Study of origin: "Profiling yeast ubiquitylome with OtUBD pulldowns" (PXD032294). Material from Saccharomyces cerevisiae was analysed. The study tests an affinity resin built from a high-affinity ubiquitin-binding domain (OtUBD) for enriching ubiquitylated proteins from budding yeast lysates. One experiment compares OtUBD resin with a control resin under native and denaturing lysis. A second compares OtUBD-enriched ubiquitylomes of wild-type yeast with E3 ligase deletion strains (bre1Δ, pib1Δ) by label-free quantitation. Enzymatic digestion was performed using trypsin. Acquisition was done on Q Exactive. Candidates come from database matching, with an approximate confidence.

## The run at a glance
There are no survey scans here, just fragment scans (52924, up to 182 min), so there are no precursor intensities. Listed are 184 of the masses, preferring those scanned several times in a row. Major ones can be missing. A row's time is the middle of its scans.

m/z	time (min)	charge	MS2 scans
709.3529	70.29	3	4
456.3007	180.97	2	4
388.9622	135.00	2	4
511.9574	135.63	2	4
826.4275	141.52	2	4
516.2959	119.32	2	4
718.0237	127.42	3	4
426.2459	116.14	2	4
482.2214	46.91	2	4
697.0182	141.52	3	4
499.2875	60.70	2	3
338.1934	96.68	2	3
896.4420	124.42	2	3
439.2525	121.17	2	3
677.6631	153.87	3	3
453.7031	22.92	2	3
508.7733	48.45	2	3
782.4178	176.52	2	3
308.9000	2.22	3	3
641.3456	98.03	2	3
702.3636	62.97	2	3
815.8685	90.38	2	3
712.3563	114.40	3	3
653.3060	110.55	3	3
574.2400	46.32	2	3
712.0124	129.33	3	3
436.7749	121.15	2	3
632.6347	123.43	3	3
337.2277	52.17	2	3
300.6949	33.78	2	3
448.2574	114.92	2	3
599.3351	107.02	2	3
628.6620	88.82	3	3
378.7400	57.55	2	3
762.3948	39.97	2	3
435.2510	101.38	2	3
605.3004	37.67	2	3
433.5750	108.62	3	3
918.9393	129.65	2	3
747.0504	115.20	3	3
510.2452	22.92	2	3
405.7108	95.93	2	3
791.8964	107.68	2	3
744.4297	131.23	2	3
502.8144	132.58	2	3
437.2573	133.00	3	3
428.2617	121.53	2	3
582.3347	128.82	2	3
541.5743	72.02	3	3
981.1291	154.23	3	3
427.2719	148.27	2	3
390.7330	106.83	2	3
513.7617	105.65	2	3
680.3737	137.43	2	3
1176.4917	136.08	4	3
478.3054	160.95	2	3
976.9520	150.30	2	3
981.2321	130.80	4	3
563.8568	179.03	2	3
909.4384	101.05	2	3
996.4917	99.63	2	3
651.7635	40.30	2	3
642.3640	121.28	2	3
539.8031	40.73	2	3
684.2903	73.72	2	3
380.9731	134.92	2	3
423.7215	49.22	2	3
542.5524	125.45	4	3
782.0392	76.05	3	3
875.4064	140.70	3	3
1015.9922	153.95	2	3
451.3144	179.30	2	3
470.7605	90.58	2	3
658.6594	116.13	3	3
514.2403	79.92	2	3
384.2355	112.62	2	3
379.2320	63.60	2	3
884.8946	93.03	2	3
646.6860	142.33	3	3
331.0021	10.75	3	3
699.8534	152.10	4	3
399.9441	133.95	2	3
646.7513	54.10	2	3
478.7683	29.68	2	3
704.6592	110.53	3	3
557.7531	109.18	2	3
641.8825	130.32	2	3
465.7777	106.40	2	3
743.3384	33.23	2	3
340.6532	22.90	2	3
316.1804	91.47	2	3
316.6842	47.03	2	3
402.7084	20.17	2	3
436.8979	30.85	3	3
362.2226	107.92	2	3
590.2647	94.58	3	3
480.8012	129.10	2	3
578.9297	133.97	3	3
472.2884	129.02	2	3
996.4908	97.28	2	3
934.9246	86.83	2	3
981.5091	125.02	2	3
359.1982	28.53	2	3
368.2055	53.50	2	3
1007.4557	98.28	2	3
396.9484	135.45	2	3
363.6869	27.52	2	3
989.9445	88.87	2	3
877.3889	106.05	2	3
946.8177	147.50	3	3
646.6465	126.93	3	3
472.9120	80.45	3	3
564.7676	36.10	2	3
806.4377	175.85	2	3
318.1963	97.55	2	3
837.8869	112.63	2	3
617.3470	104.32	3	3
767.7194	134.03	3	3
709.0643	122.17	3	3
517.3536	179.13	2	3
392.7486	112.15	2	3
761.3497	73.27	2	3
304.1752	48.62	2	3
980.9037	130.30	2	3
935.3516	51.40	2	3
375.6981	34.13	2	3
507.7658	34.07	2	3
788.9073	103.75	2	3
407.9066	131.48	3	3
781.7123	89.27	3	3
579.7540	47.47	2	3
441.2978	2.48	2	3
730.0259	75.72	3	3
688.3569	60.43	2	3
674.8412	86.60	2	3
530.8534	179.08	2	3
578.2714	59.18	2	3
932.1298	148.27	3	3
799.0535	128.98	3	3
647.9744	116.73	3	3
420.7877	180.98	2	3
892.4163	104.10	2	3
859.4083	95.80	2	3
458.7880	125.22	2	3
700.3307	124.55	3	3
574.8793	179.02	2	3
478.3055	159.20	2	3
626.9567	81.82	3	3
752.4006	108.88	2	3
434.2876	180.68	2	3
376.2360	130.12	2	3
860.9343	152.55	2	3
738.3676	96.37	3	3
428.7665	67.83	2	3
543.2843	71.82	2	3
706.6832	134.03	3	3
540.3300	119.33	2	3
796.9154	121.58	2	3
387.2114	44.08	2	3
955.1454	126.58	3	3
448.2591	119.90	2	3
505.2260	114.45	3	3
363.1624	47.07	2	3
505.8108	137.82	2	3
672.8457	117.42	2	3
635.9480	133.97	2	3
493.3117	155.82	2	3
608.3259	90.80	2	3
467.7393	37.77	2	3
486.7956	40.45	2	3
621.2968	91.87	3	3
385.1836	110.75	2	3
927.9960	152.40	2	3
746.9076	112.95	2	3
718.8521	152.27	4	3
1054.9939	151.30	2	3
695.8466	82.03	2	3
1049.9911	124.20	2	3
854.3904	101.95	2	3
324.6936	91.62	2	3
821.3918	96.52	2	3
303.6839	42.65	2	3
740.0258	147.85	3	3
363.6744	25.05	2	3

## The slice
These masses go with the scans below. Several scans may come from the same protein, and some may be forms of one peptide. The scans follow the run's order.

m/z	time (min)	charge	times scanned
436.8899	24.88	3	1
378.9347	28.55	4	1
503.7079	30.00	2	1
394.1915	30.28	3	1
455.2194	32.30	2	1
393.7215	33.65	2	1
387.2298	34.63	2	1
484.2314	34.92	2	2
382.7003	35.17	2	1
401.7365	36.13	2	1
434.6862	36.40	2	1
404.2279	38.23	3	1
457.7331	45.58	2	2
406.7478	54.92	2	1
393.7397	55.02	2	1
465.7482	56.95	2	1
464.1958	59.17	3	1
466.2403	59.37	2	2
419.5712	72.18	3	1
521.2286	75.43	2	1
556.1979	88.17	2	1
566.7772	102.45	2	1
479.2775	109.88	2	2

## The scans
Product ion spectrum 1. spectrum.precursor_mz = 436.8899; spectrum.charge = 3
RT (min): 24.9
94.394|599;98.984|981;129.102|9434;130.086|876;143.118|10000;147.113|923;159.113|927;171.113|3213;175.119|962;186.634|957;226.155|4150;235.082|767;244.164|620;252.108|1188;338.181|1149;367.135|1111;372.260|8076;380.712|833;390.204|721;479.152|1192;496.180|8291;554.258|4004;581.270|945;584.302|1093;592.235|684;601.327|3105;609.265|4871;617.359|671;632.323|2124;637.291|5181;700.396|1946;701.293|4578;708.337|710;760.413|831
Ions assigned: 147.113 [y1 +K], 372.260 [y3 +PK], 186.634 [y3(2+)], 601.327 [y5 +ND], 700.396 [y6 +V], 252.108 [b2 +NH], 367.135 [b3 +D], 496.180 [b4 +E], 609.265 [b5 +I], 708.337 [b6 +V], 129.102 [y1-18], 130.086 [y1-17], 584.302 [y5-17], 235.082 [b2-17], 479.152 [b4-17], 592.235 [b5-17], 581.270 [a5], 226.155 [internal PK]
Candidate peptides:
  NHDEIVNDPKK (very strong, 99%)
Source protein: Protein disulfide-isomerase (PDI1, P17967)

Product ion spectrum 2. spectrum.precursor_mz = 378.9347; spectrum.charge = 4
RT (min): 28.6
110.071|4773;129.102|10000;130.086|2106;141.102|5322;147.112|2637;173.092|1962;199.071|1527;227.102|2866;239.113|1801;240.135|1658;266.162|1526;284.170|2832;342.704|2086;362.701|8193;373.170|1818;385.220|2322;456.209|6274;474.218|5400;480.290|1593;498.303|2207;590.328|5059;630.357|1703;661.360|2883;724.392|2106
Ions assigned: 147.112 [y1 +K], 284.170 [y2 +H], 385.220 [y3 +T], 498.303 [y4 +I], 724.392 [y6 +PE], 362.701 [y6(2+)], 373.170 [b3 +KED], 474.218 [b4 +T], 456.209 [b12(3+)], 129.102 [y1-18], 130.086 [y1-17], 266.162 [y2-18], 480.290 [y4-18], 240.135 [b2-18], 173.092 [internal TA], 227.102 [internal PE], 239.113 [internal TH], 110.071 [immonium H]
Candidate peptides:
  KEDTAEDPEITHK (very strong, 99%)
Source protein: Peptidyl-prolyl cis-trans isomerase D (CPR5, P35176)

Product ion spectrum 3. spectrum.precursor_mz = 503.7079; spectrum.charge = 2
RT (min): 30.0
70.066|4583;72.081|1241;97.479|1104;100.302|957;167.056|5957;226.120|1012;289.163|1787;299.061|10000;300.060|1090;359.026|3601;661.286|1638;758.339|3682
Ions assigned: 289.163 [y2 +NR], 661.286 [y5 +QED], 758.339 [y6 +P], 70.066 [immonium P], 72.081 [immonium V]
Candidate peptides:
  VC(mmts)PQEDNR (strong, 90%)
Source protein: Fumarate reductase 1 (FRD1, P32614)

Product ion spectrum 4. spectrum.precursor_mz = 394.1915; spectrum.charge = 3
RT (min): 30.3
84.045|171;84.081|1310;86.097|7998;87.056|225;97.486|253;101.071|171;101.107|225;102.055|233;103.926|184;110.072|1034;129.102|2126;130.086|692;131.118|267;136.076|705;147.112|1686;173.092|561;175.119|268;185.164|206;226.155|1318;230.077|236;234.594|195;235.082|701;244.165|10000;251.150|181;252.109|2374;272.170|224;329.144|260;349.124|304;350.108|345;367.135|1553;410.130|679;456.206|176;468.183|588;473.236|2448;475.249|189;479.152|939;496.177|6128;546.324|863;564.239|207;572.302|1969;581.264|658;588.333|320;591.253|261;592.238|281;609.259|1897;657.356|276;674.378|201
Relative to scan 1, this peptide measures about 128.10 Da lighter. Shared peaks include scan 1's b2, b3, b4, b5 and y1. Shifted by that mass: scan 1's y3 to 244.165 (y2 here), y5 to 473.236 (y4 here), y6 to 572.302 (y5 here).
Ions assigned: 147.112 [y1 +K], 244.165 [y2 +P], 473.236 [y4 +ND], 572.302 [y5 +V], 252.109 [b2 +NH], 367.135 [b3 +D], 496.177 [b4 +E], 609.259 [b5 +I], 129.102 [y1-18], 130.086 [y1-17], 226.155 [y2-18], 456.206 [y4-17], 235.082 [b2-17], 349.124 [b3-18], 350.108 [b3-17], 479.152 [b4-17], 591.253 [b5-18], 592.238 [b5-17], 87.056 [a1], 468.183 [a4], 581.264 [a5], 230.077 [internal ND], 329.144 [internal VND], 84.045 [immonium E-18], 84.081 [immonium K-17], 86.097 [immonium L/I], 101.107 [immonium K], 102.055 [immonium E], 110.072 [immonium H]
Candidate peptides:
  NHDEIVNDPK (very strong, 99%)
Source protein: Protein disulfide-isomerase (PDI1, P17967)

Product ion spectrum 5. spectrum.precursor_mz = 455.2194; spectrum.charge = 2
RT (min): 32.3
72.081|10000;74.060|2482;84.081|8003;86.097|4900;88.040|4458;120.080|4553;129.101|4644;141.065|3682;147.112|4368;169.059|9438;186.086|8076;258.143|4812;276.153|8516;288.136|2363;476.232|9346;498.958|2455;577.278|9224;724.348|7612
Ions assigned: 147.112 [y1 +K], 276.153 [y2 +E], 476.232 [y4 +AE], 577.278 [y5 +T], 724.348 [y6 +F], 186.086 [b2 +AN], 129.101 [y1-18], 258.143 [y2-18], 169.059 [b2-17], 74.060 [immonium T], 84.081 [immonium K-17], 120.080 [immonium F]
Candidate peptides:
  ANFTAEEK (very strong, 99%)
Source protein: Mitochondrial import receptor subunit TOM70 (TOM70, P07213)

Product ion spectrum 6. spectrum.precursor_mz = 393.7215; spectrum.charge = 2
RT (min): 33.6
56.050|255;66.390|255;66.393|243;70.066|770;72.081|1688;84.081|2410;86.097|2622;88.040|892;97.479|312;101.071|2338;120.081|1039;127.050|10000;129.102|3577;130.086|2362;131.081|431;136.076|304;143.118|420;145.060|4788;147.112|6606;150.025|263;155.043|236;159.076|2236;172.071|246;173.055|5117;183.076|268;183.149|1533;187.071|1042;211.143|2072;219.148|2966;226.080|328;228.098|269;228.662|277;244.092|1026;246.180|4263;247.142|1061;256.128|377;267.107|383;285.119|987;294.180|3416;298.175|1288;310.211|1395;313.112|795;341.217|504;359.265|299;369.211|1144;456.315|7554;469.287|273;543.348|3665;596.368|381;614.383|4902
Ions assigned: 147.112 [y1 +K], 246.180 [y2 +V], 359.265 [y3 +I], 456.315 [y4 +P], 228.662 [y4(2+)], 543.348 [y5 +S], 614.383 [y6 +A], 173.055 [b2 +GD], 244.092 [b3 +A], 129.102 [y1-18], 130.086 [y1-17], 596.368 [y6-18], 155.043 [b2-18], 226.080 [b3-18], 313.112 [b4-18], 145.060 [a2], 131.081 [internal AS-28], 159.076 [internal AS], 183.149 [internal PI-28], 187.071 [internal DA], 211.143 [internal PI], 256.128 [internal ASP], 298.175 [internal SPI], 310.211 [internal PIV], 369.211 [internal ASPI], 70.066 [immonium P], 72.081 [immonium V], 84.081 [immonium K-17], 86.097 [immonium L/I], 88.040 [immonium D]
Candidate peptides:
  GDASPIVK (very strong, 99%)
Source protein: Protein disulfide-isomerase (PDI1, P17967)

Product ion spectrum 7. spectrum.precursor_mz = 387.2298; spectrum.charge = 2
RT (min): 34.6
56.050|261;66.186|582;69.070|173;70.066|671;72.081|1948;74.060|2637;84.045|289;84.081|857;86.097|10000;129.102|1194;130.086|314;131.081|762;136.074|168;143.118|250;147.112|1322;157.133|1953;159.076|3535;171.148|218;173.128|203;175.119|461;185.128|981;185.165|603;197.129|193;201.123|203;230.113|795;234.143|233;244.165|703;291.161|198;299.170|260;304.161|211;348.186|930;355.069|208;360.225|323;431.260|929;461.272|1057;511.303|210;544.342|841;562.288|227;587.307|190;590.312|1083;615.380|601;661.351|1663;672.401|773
Ions assigned: 147.112 [y1 +K], 360.225 [y3 +NV], 431.260 [y4 +A], 544.342 [y5 +L], 615.380 [y6 +A], 672.401 [y7 +G], 159.076 [b2 +TG], 230.113 [b3 +A], 129.102 [y1-18], 130.086 [y1-17], 74.060 [a1], 131.081 [a2], 157.133 [internal AL-28], 185.128 [internal AL], 299.170 [internal LAN], 72.081 [immonium V], 84.081 [immonium K-17], 86.097 [immonium L/I]
Candidate peptides:
  TGALANVK (very strong, 99%)
Source protein: Cell wall mannoprotein PST1 (PST1, Q12355)

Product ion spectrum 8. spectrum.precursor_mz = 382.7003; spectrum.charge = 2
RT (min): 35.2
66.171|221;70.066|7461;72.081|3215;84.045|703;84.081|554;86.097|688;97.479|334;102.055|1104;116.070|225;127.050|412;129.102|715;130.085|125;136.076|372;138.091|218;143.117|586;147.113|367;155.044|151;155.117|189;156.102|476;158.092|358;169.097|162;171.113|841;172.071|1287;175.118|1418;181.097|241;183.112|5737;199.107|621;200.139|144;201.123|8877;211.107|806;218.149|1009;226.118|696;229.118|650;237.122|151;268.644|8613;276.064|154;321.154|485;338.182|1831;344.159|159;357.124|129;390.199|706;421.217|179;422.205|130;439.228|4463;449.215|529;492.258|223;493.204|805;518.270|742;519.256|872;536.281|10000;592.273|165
Ions assigned: -
Candidate peptides: unknown

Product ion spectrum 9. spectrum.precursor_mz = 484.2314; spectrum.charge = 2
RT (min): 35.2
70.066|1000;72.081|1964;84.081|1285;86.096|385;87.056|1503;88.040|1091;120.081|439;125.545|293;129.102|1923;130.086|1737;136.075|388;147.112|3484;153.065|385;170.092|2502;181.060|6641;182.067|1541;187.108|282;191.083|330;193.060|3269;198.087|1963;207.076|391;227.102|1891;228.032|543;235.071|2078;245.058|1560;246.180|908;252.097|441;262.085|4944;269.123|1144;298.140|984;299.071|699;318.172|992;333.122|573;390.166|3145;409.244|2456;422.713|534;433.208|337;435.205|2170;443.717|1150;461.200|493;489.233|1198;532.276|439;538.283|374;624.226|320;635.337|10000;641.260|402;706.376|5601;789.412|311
Ions assigned: 147.112 [y1 +K], 246.180 [y2 +V], 409.244 [y3 +Y], 538.283 [y4 +E], 635.337 [y5 +P], 318.172 [y5(2+)], 706.376 [y6 +A], 262.085 [b2 +NM(ox)], 333.122 [b3 +A], 129.102 [y1-18], 130.086 [y1-17], 789.412 [y7-64], 198.087 [b2-64], 245.058 [b2-17], 269.123 [b3-64], 87.056 [a1], 227.102 [internal PE], 298.140 [internal APE], 390.166 [internal PEY], 461.200 [internal APEY], 489.233 [internal PEYV], 70.066 [immonium P], 72.081 [immonium V], 84.081 [immonium K-17], 136.075 [immonium Y]
Candidate peptides:
  NM(ox)APEYVK (very strong, 99%)
Source protein: Protein disulfide-isomerase (PDI1, P17967)

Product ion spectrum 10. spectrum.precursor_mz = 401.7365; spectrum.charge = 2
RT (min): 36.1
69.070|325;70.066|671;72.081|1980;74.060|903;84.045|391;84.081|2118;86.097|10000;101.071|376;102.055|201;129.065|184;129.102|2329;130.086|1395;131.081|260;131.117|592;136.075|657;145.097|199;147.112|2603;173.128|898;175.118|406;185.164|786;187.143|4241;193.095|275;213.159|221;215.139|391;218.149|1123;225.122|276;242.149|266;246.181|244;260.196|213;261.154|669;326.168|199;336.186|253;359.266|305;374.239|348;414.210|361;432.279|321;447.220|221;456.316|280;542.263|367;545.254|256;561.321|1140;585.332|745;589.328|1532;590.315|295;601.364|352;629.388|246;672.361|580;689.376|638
Ions assigned: 147.112 [y1 +K], 218.149 [y2 +A], 432.279 [y4 +TL], 561.321 [y5 +E], 689.376 [y6 +Q], 242.149 [b2 +IQ], 129.102 [y1-18], 130.086 [y1-17], 336.186 [y6-18(2+)], 225.122 [b2-17], 187.143 [internal TL-28], 215.139 [internal TL], 74.060 [immonium T], 84.045 [immonium E-18], 84.081 [immonium K-17], 86.097 [immonium L/I], 101.071 [immonium Q], 102.055 [immonium E]
Candidate peptides:
  IQETLAK (very strong, 98%)
Source protein: Mitochondrial import receptor subunit TOM70 (TOM70, P07213)

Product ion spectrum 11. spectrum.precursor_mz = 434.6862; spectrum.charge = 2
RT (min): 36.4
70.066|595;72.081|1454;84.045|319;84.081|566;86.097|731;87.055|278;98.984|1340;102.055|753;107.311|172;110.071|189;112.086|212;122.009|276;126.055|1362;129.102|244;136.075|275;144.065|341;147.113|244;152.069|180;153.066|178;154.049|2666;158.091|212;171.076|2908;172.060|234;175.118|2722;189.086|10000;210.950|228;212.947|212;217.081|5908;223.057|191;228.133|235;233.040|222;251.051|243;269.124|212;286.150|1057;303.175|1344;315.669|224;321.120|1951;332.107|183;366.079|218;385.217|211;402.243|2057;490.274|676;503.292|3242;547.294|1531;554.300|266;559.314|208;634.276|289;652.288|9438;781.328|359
Ions assigned: 175.118 [y1 +R], 303.175 [y2 +Q], 402.243 [y3 +V], 503.292 [y4 +T], 652.288 [y5 +C(mmts)], 781.328 [y6 +E], 217.081 [b2 +SE], 366.079 [b3 +C(mmts)], 158.091 [y1-17], 286.150 [y2-17], 385.217 [y3-17], 634.276 [y5-18], 189.086 [a2], 223.057 [internal C(mmts)T-28], 228.133 [internal VQ], 233.040 [internal C(mmts)T-18], 251.051 [internal C(mmts)T], 72.081 [immonium V], 84.045 [immonium E-18], 102.055 [immonium E], 112.086 [immonium R-17]
Candidate peptides:
  SEC(mmts)TVQR (very strong, 99%)
Source protein: Zinc finger protein GIS2 (GIS2, P53849)

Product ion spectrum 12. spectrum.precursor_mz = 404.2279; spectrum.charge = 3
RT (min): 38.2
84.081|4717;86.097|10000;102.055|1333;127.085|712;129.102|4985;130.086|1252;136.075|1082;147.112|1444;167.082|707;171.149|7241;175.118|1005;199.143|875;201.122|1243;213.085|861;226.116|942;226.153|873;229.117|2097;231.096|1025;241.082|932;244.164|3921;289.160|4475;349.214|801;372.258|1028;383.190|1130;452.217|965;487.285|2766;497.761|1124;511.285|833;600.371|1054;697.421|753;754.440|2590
Ions assigned: 147.112 [y1 +K], 244.164 [y2 +P], 372.258 [y3 +K], 487.285 [y4 +D], 600.371 [y5 +I], 697.421 [y6 +P], 349.214 [y6(2+)], 754.440 [y7 +G], 199.143 [b2 +VV], 129.102 [y1-18], 130.086 [y1-17], 226.153 [y2-18], 497.761 [y9-18(2+)], 171.149 [a2], 201.122 [internal VE-28], 229.117 [internal VE], 383.190 [internal GPID], 84.081 [immonium K-17], 86.097 [immonium L/I], 102.055 [immonium E]
Candidate peptides:
  VVEEGPIDKPK (very strong, 99%)
Source protein: Glycylpeptide N-tetradecanoyltransferase (NMT1, P14743)

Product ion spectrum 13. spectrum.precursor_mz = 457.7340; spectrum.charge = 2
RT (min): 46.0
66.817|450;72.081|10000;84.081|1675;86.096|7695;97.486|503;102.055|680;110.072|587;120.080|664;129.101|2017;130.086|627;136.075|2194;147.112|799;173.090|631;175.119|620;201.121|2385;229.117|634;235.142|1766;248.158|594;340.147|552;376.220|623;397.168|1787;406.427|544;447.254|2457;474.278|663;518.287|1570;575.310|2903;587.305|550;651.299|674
Ions assigned: 147.112 [y1 +K], 248.158 [y2 +T], 376.220 [y4 +GA], 447.254 [y5 +A], 518.287 [y6 +A], 575.310 [y7 +G], 340.147 [b3 +(pyro)-QDL], 397.168 [b4 +G], 129.101 [y1-18], 130.086 [y1-17], 173.090 [internal AT], 201.121 [internal DL-28], 229.117 [internal DL], 84.081 [immonium K-17], 86.096 [immonium L/I]
Candidate peptides:
  (pyro)-QDLGAAGATK (very strong, 99%)
Source protein: H/ACA ribonucleoprotein complex subunit NHP2 (NHP2, P32495)

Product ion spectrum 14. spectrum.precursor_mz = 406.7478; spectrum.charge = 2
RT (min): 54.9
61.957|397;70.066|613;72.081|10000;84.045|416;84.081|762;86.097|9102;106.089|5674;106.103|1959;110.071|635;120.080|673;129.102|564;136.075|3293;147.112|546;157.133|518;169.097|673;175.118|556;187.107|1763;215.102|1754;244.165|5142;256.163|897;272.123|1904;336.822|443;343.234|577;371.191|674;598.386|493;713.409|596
Ions assigned: 147.112 [y1 +K], 244.165 [y2 +P], 343.234 [y3 +V], 598.386 [y6 +GVV], 215.102 [b2 +VD], 272.123 [b3 +G], 371.191 [b4 +V], 129.102 [y1-18], 187.107 [a2], 256.163 [internal GVV], 70.066 [immonium P], 72.081 [immonium V], 84.081 [immonium K-17]
Candidate peptides:
  VDGVVVPK (very strong, 99%)
Source protein: Oxysterol-binding protein homolog 7 (OSH7, P38755)

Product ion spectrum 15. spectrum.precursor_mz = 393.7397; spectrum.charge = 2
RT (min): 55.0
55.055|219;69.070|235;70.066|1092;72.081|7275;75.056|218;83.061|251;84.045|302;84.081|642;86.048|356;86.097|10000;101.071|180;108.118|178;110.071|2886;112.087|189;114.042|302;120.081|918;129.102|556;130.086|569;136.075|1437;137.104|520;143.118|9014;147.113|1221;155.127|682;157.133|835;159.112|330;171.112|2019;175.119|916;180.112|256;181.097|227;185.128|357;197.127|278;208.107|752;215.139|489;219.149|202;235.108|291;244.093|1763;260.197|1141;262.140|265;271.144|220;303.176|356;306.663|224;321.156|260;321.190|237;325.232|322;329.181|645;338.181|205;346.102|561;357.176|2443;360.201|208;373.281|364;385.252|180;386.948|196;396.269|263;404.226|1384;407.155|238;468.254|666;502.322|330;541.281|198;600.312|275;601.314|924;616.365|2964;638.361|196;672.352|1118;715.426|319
Ions assigned: 147.113 [y1 +K], 260.197 [y2 +I], 373.281 [y3 +L], 502.322 [y4 +E], 616.365 [y5 +N], 171.112 [b2 +AV], 129.102 [y1-18], 130.086 [y1-17], 143.118 [a2], 244.093 [internal NE], 357.176 [internal NEL], 72.081 [immonium V], 84.045 [immonium E-18], 84.081 [immonium K-17], 86.097 [immonium L/I]
Candidate peptides:
  AVNELIK (very strong, 99%)
Source protein: Proteasome-interacting protein CIC1 (CIC1, P38779)

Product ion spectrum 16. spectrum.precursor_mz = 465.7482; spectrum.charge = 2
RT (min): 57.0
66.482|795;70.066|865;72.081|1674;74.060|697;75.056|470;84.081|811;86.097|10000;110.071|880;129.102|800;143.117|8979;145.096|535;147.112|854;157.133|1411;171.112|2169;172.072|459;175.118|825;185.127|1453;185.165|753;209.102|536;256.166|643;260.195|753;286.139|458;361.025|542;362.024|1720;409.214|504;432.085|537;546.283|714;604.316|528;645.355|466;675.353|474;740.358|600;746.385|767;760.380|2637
Ions assigned: 147.112 [y1 +K], 260.195 [y2 +I], 546.283 [y5 +NGD], 645.355 [y6 +V], 760.380 [y7 +D], 171.112 [b2 +GI], 286.139 [b3 +D], 129.102 [y1-18], 143.117 [a2], 172.072 [internal NG], 72.081 [immonium V], 84.081 [immonium K-17], 86.097 [immonium L/I]
Candidate peptides:
  GIDVNGDIK (very strong, 99%)
Source protein: Dihydrolipoyl dehydrogenase, mitochondrial (LPD1, P09624)

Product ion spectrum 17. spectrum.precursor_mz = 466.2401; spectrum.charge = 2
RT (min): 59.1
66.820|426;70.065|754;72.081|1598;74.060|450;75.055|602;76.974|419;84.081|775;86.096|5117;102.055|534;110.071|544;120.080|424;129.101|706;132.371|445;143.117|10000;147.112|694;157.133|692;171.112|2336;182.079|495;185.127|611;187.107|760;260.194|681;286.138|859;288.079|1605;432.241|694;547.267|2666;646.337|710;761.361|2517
Compared with scan 16, this peptide measures about 0.98 Da heavier. Recurring here: that scan's b2, b3, y1 and y2. Shifted by that mass: scan 16's y5 to 547.267, y6 to 646.337, y7 to 761.361.
Ions assigned: 147.112 [y1 +K], 260.194 [y2 +I], 432.241 [y4 +GD], 547.267 [y5 +N(deam)], 646.337 [y6 +V], 761.361 [y7 +D], 171.112 [b2 +GI], 286.138 [b3 +D], 129.101 [y1-18], 143.117 [a2], 288.079 [internal N(deam)GD], 72.081 [immonium V], 84.081 [immonium K-17], 86.096 [immonium L/I]
Candidate peptides:
  GIDVN(deam)GDIK (very strong, 99%)
Source protein: Dihydrolipoyl dehydrogenase, mitochondrial (LPD1, P09624)

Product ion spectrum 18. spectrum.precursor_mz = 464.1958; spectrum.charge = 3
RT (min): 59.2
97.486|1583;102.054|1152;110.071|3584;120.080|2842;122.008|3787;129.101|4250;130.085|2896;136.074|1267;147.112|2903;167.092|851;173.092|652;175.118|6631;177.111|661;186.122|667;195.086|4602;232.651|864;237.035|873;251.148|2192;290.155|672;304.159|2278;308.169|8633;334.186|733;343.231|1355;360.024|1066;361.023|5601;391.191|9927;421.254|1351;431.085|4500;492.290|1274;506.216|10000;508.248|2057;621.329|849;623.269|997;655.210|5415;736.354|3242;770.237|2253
Ions assigned: 175.118 [y1 +R], 304.159 [y2 +E], 391.191 [y3 +S], 506.216 [y4 +D], 655.210 [y5 +C(mmts)], 770.237 [y6 +D], 308.169 [b3 +IGH], 421.254 [b4 +L], 492.290 [b5 +A], 621.329 [b6 +E], 736.354 [b7 +D], 290.155 [b3-18], 167.092 [internal GH-28], 195.086 [internal GH], 251.148 [internal HL], 102.054 [immonium E], 110.071 [immonium H]
Candidate peptides:
  IGHLAEDC(mmts)DSER (very strong, 99%)
Source protein: Zinc finger protein GIS2 (GIS2, P53849)

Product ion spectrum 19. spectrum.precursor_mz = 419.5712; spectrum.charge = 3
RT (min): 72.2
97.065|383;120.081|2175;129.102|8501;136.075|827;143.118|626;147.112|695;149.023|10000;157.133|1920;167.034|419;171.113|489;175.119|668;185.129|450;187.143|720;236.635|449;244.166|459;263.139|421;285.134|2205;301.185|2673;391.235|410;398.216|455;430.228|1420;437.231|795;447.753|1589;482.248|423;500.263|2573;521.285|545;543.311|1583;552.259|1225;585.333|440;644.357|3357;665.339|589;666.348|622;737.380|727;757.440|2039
Ions assigned: 147.112 [y1 +K], 244.166 [y2 +P], 301.185 [y3 +G], 430.228 [y4 +E], 543.311 [y5 +I], 644.357 [y6 +T], 757.440 [y7 +L], 447.753 [y8(2+) +H], 521.285 [y9(2+) +F], 585.333 [y10(2+) +K], 500.263 [b4], 129.102 [y1-18], 482.248 [b4-18], 398.216 [internal FHL], 120.081 [immonium F]
Candidate peptides:
  SKFHLTIEGPK (very strong, 99%)
Source protein: V-type proton ATPase catalytic subunit A (VMA1, P17255)

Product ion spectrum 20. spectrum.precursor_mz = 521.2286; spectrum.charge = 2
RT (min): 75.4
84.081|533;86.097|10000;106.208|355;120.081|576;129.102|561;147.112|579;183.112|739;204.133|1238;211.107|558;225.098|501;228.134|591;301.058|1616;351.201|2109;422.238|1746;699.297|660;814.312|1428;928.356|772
Ions assigned: 147.112 [y1 +K], 204.133 [y2 +G], 351.201 [y3 +F], 422.238 [y4 +A], 699.297 [y6 +C(mmts)Q], 814.312 [y7 +D], 928.356 [y8 +N], 228.134 [b2 +LN], 129.102 [y1-18], 211.107 [b2-17], 84.081 [immonium K-17], 86.097 [immonium L/I], 120.081 [immonium F]
Candidate peptides:
  LNDC(mmts)QAFGK (very strong, 99%)
Source protein: 3,4-dihydroxy-2-butanone 4-phosphate synthase (RIB3, Q99258)

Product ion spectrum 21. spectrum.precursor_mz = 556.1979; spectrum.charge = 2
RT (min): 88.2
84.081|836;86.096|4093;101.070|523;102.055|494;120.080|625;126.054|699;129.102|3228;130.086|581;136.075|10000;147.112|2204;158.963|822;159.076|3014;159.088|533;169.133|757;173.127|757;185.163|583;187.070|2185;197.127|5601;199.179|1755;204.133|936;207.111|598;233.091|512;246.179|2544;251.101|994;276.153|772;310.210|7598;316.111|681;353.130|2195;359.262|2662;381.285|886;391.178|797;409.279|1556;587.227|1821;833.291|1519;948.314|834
Ions assigned: -
Candidate peptides: none found

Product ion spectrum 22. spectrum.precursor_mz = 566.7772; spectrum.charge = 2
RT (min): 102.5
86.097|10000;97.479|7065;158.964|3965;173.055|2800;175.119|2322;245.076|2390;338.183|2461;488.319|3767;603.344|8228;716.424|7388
Ions assigned: 175.119 [y1 +R], 488.319 [y4 +SLI], 603.344 [y5 +D], 716.424 [y6 +L], 173.055 [b2 +GD], 245.076 [internal DE], 86.097 [immonium L/I]
Candidate peptides:
  GDDELDSLIR (very strong, 99%)
Source protein: Histone H2A.Z (HTZ1, Q12692)

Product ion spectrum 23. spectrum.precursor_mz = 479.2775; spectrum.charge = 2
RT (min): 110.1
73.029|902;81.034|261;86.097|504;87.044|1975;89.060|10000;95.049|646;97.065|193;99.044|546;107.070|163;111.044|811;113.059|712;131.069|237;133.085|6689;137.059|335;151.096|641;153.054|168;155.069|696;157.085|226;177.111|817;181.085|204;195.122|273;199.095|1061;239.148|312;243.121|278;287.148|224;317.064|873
Ions assigned: -
Candidate peptides: unknown

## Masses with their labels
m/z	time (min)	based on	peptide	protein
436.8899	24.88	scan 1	NHDEIVNDPKK	PDI1
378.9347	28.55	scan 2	KEDTAEDPEITHK	CPR5
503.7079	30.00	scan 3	VC(mmts)PQEDNR	FRD1
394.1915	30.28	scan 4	NHDEIVNDPK	PDI1
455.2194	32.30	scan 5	ANFTAEEK	TOM70
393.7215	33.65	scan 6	GDASPIVK	PDI1
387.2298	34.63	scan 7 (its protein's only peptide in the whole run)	TGALANVK	PST1 (rests on one peptide)
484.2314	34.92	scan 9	NM(ox)APEYVK	PDI1
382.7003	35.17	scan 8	no label	-
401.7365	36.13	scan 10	IQETLAK	TOM70
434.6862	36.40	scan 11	SEC(mmts)TVQR	GIS2
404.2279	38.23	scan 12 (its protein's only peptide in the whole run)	VVEEGPIDKPK	NMT1 (rests on one peptide)
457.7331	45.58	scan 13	(pyro)-QDLGAAGATK	NHP2
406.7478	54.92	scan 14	VDGVVVPK	OSH7
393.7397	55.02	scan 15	AVNELIK	CIC1
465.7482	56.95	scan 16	GIDVNGDIK	LPD1
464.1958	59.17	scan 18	IGHLAEDC(mmts)DSER	GIS2
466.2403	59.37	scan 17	GIDVN(deam)GDIK	LPD1
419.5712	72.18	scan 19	SKFHLTIEGPK	VMA1
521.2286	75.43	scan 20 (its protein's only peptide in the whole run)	LNDC(mmts)QAFGK	RIB3 (rests on one peptide)
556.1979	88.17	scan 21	no label	-
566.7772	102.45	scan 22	GDDELDSLIR	HTZ1
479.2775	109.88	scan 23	no label	-

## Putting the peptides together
- Scans 1, 4, 6 and 9: 4 peptides of Protein disulfide-isomerase (PDI1, P17967). These scans cover residues 66-73, 359-366 and 385-395 of its 522 residues.
- Scans 5 and 10: 2 peptides of Mitochondrial import receptor subunit TOM70 (TOM70, P07213). These scans cover residues 88-95 and 604-610 of its 617 residues.
- Scans 11 and 18: 2 peptides of Zinc finger protein GIS2 (GIS2, P53849). These scans cover residues 12-23 and 60-66 of its 153 residues.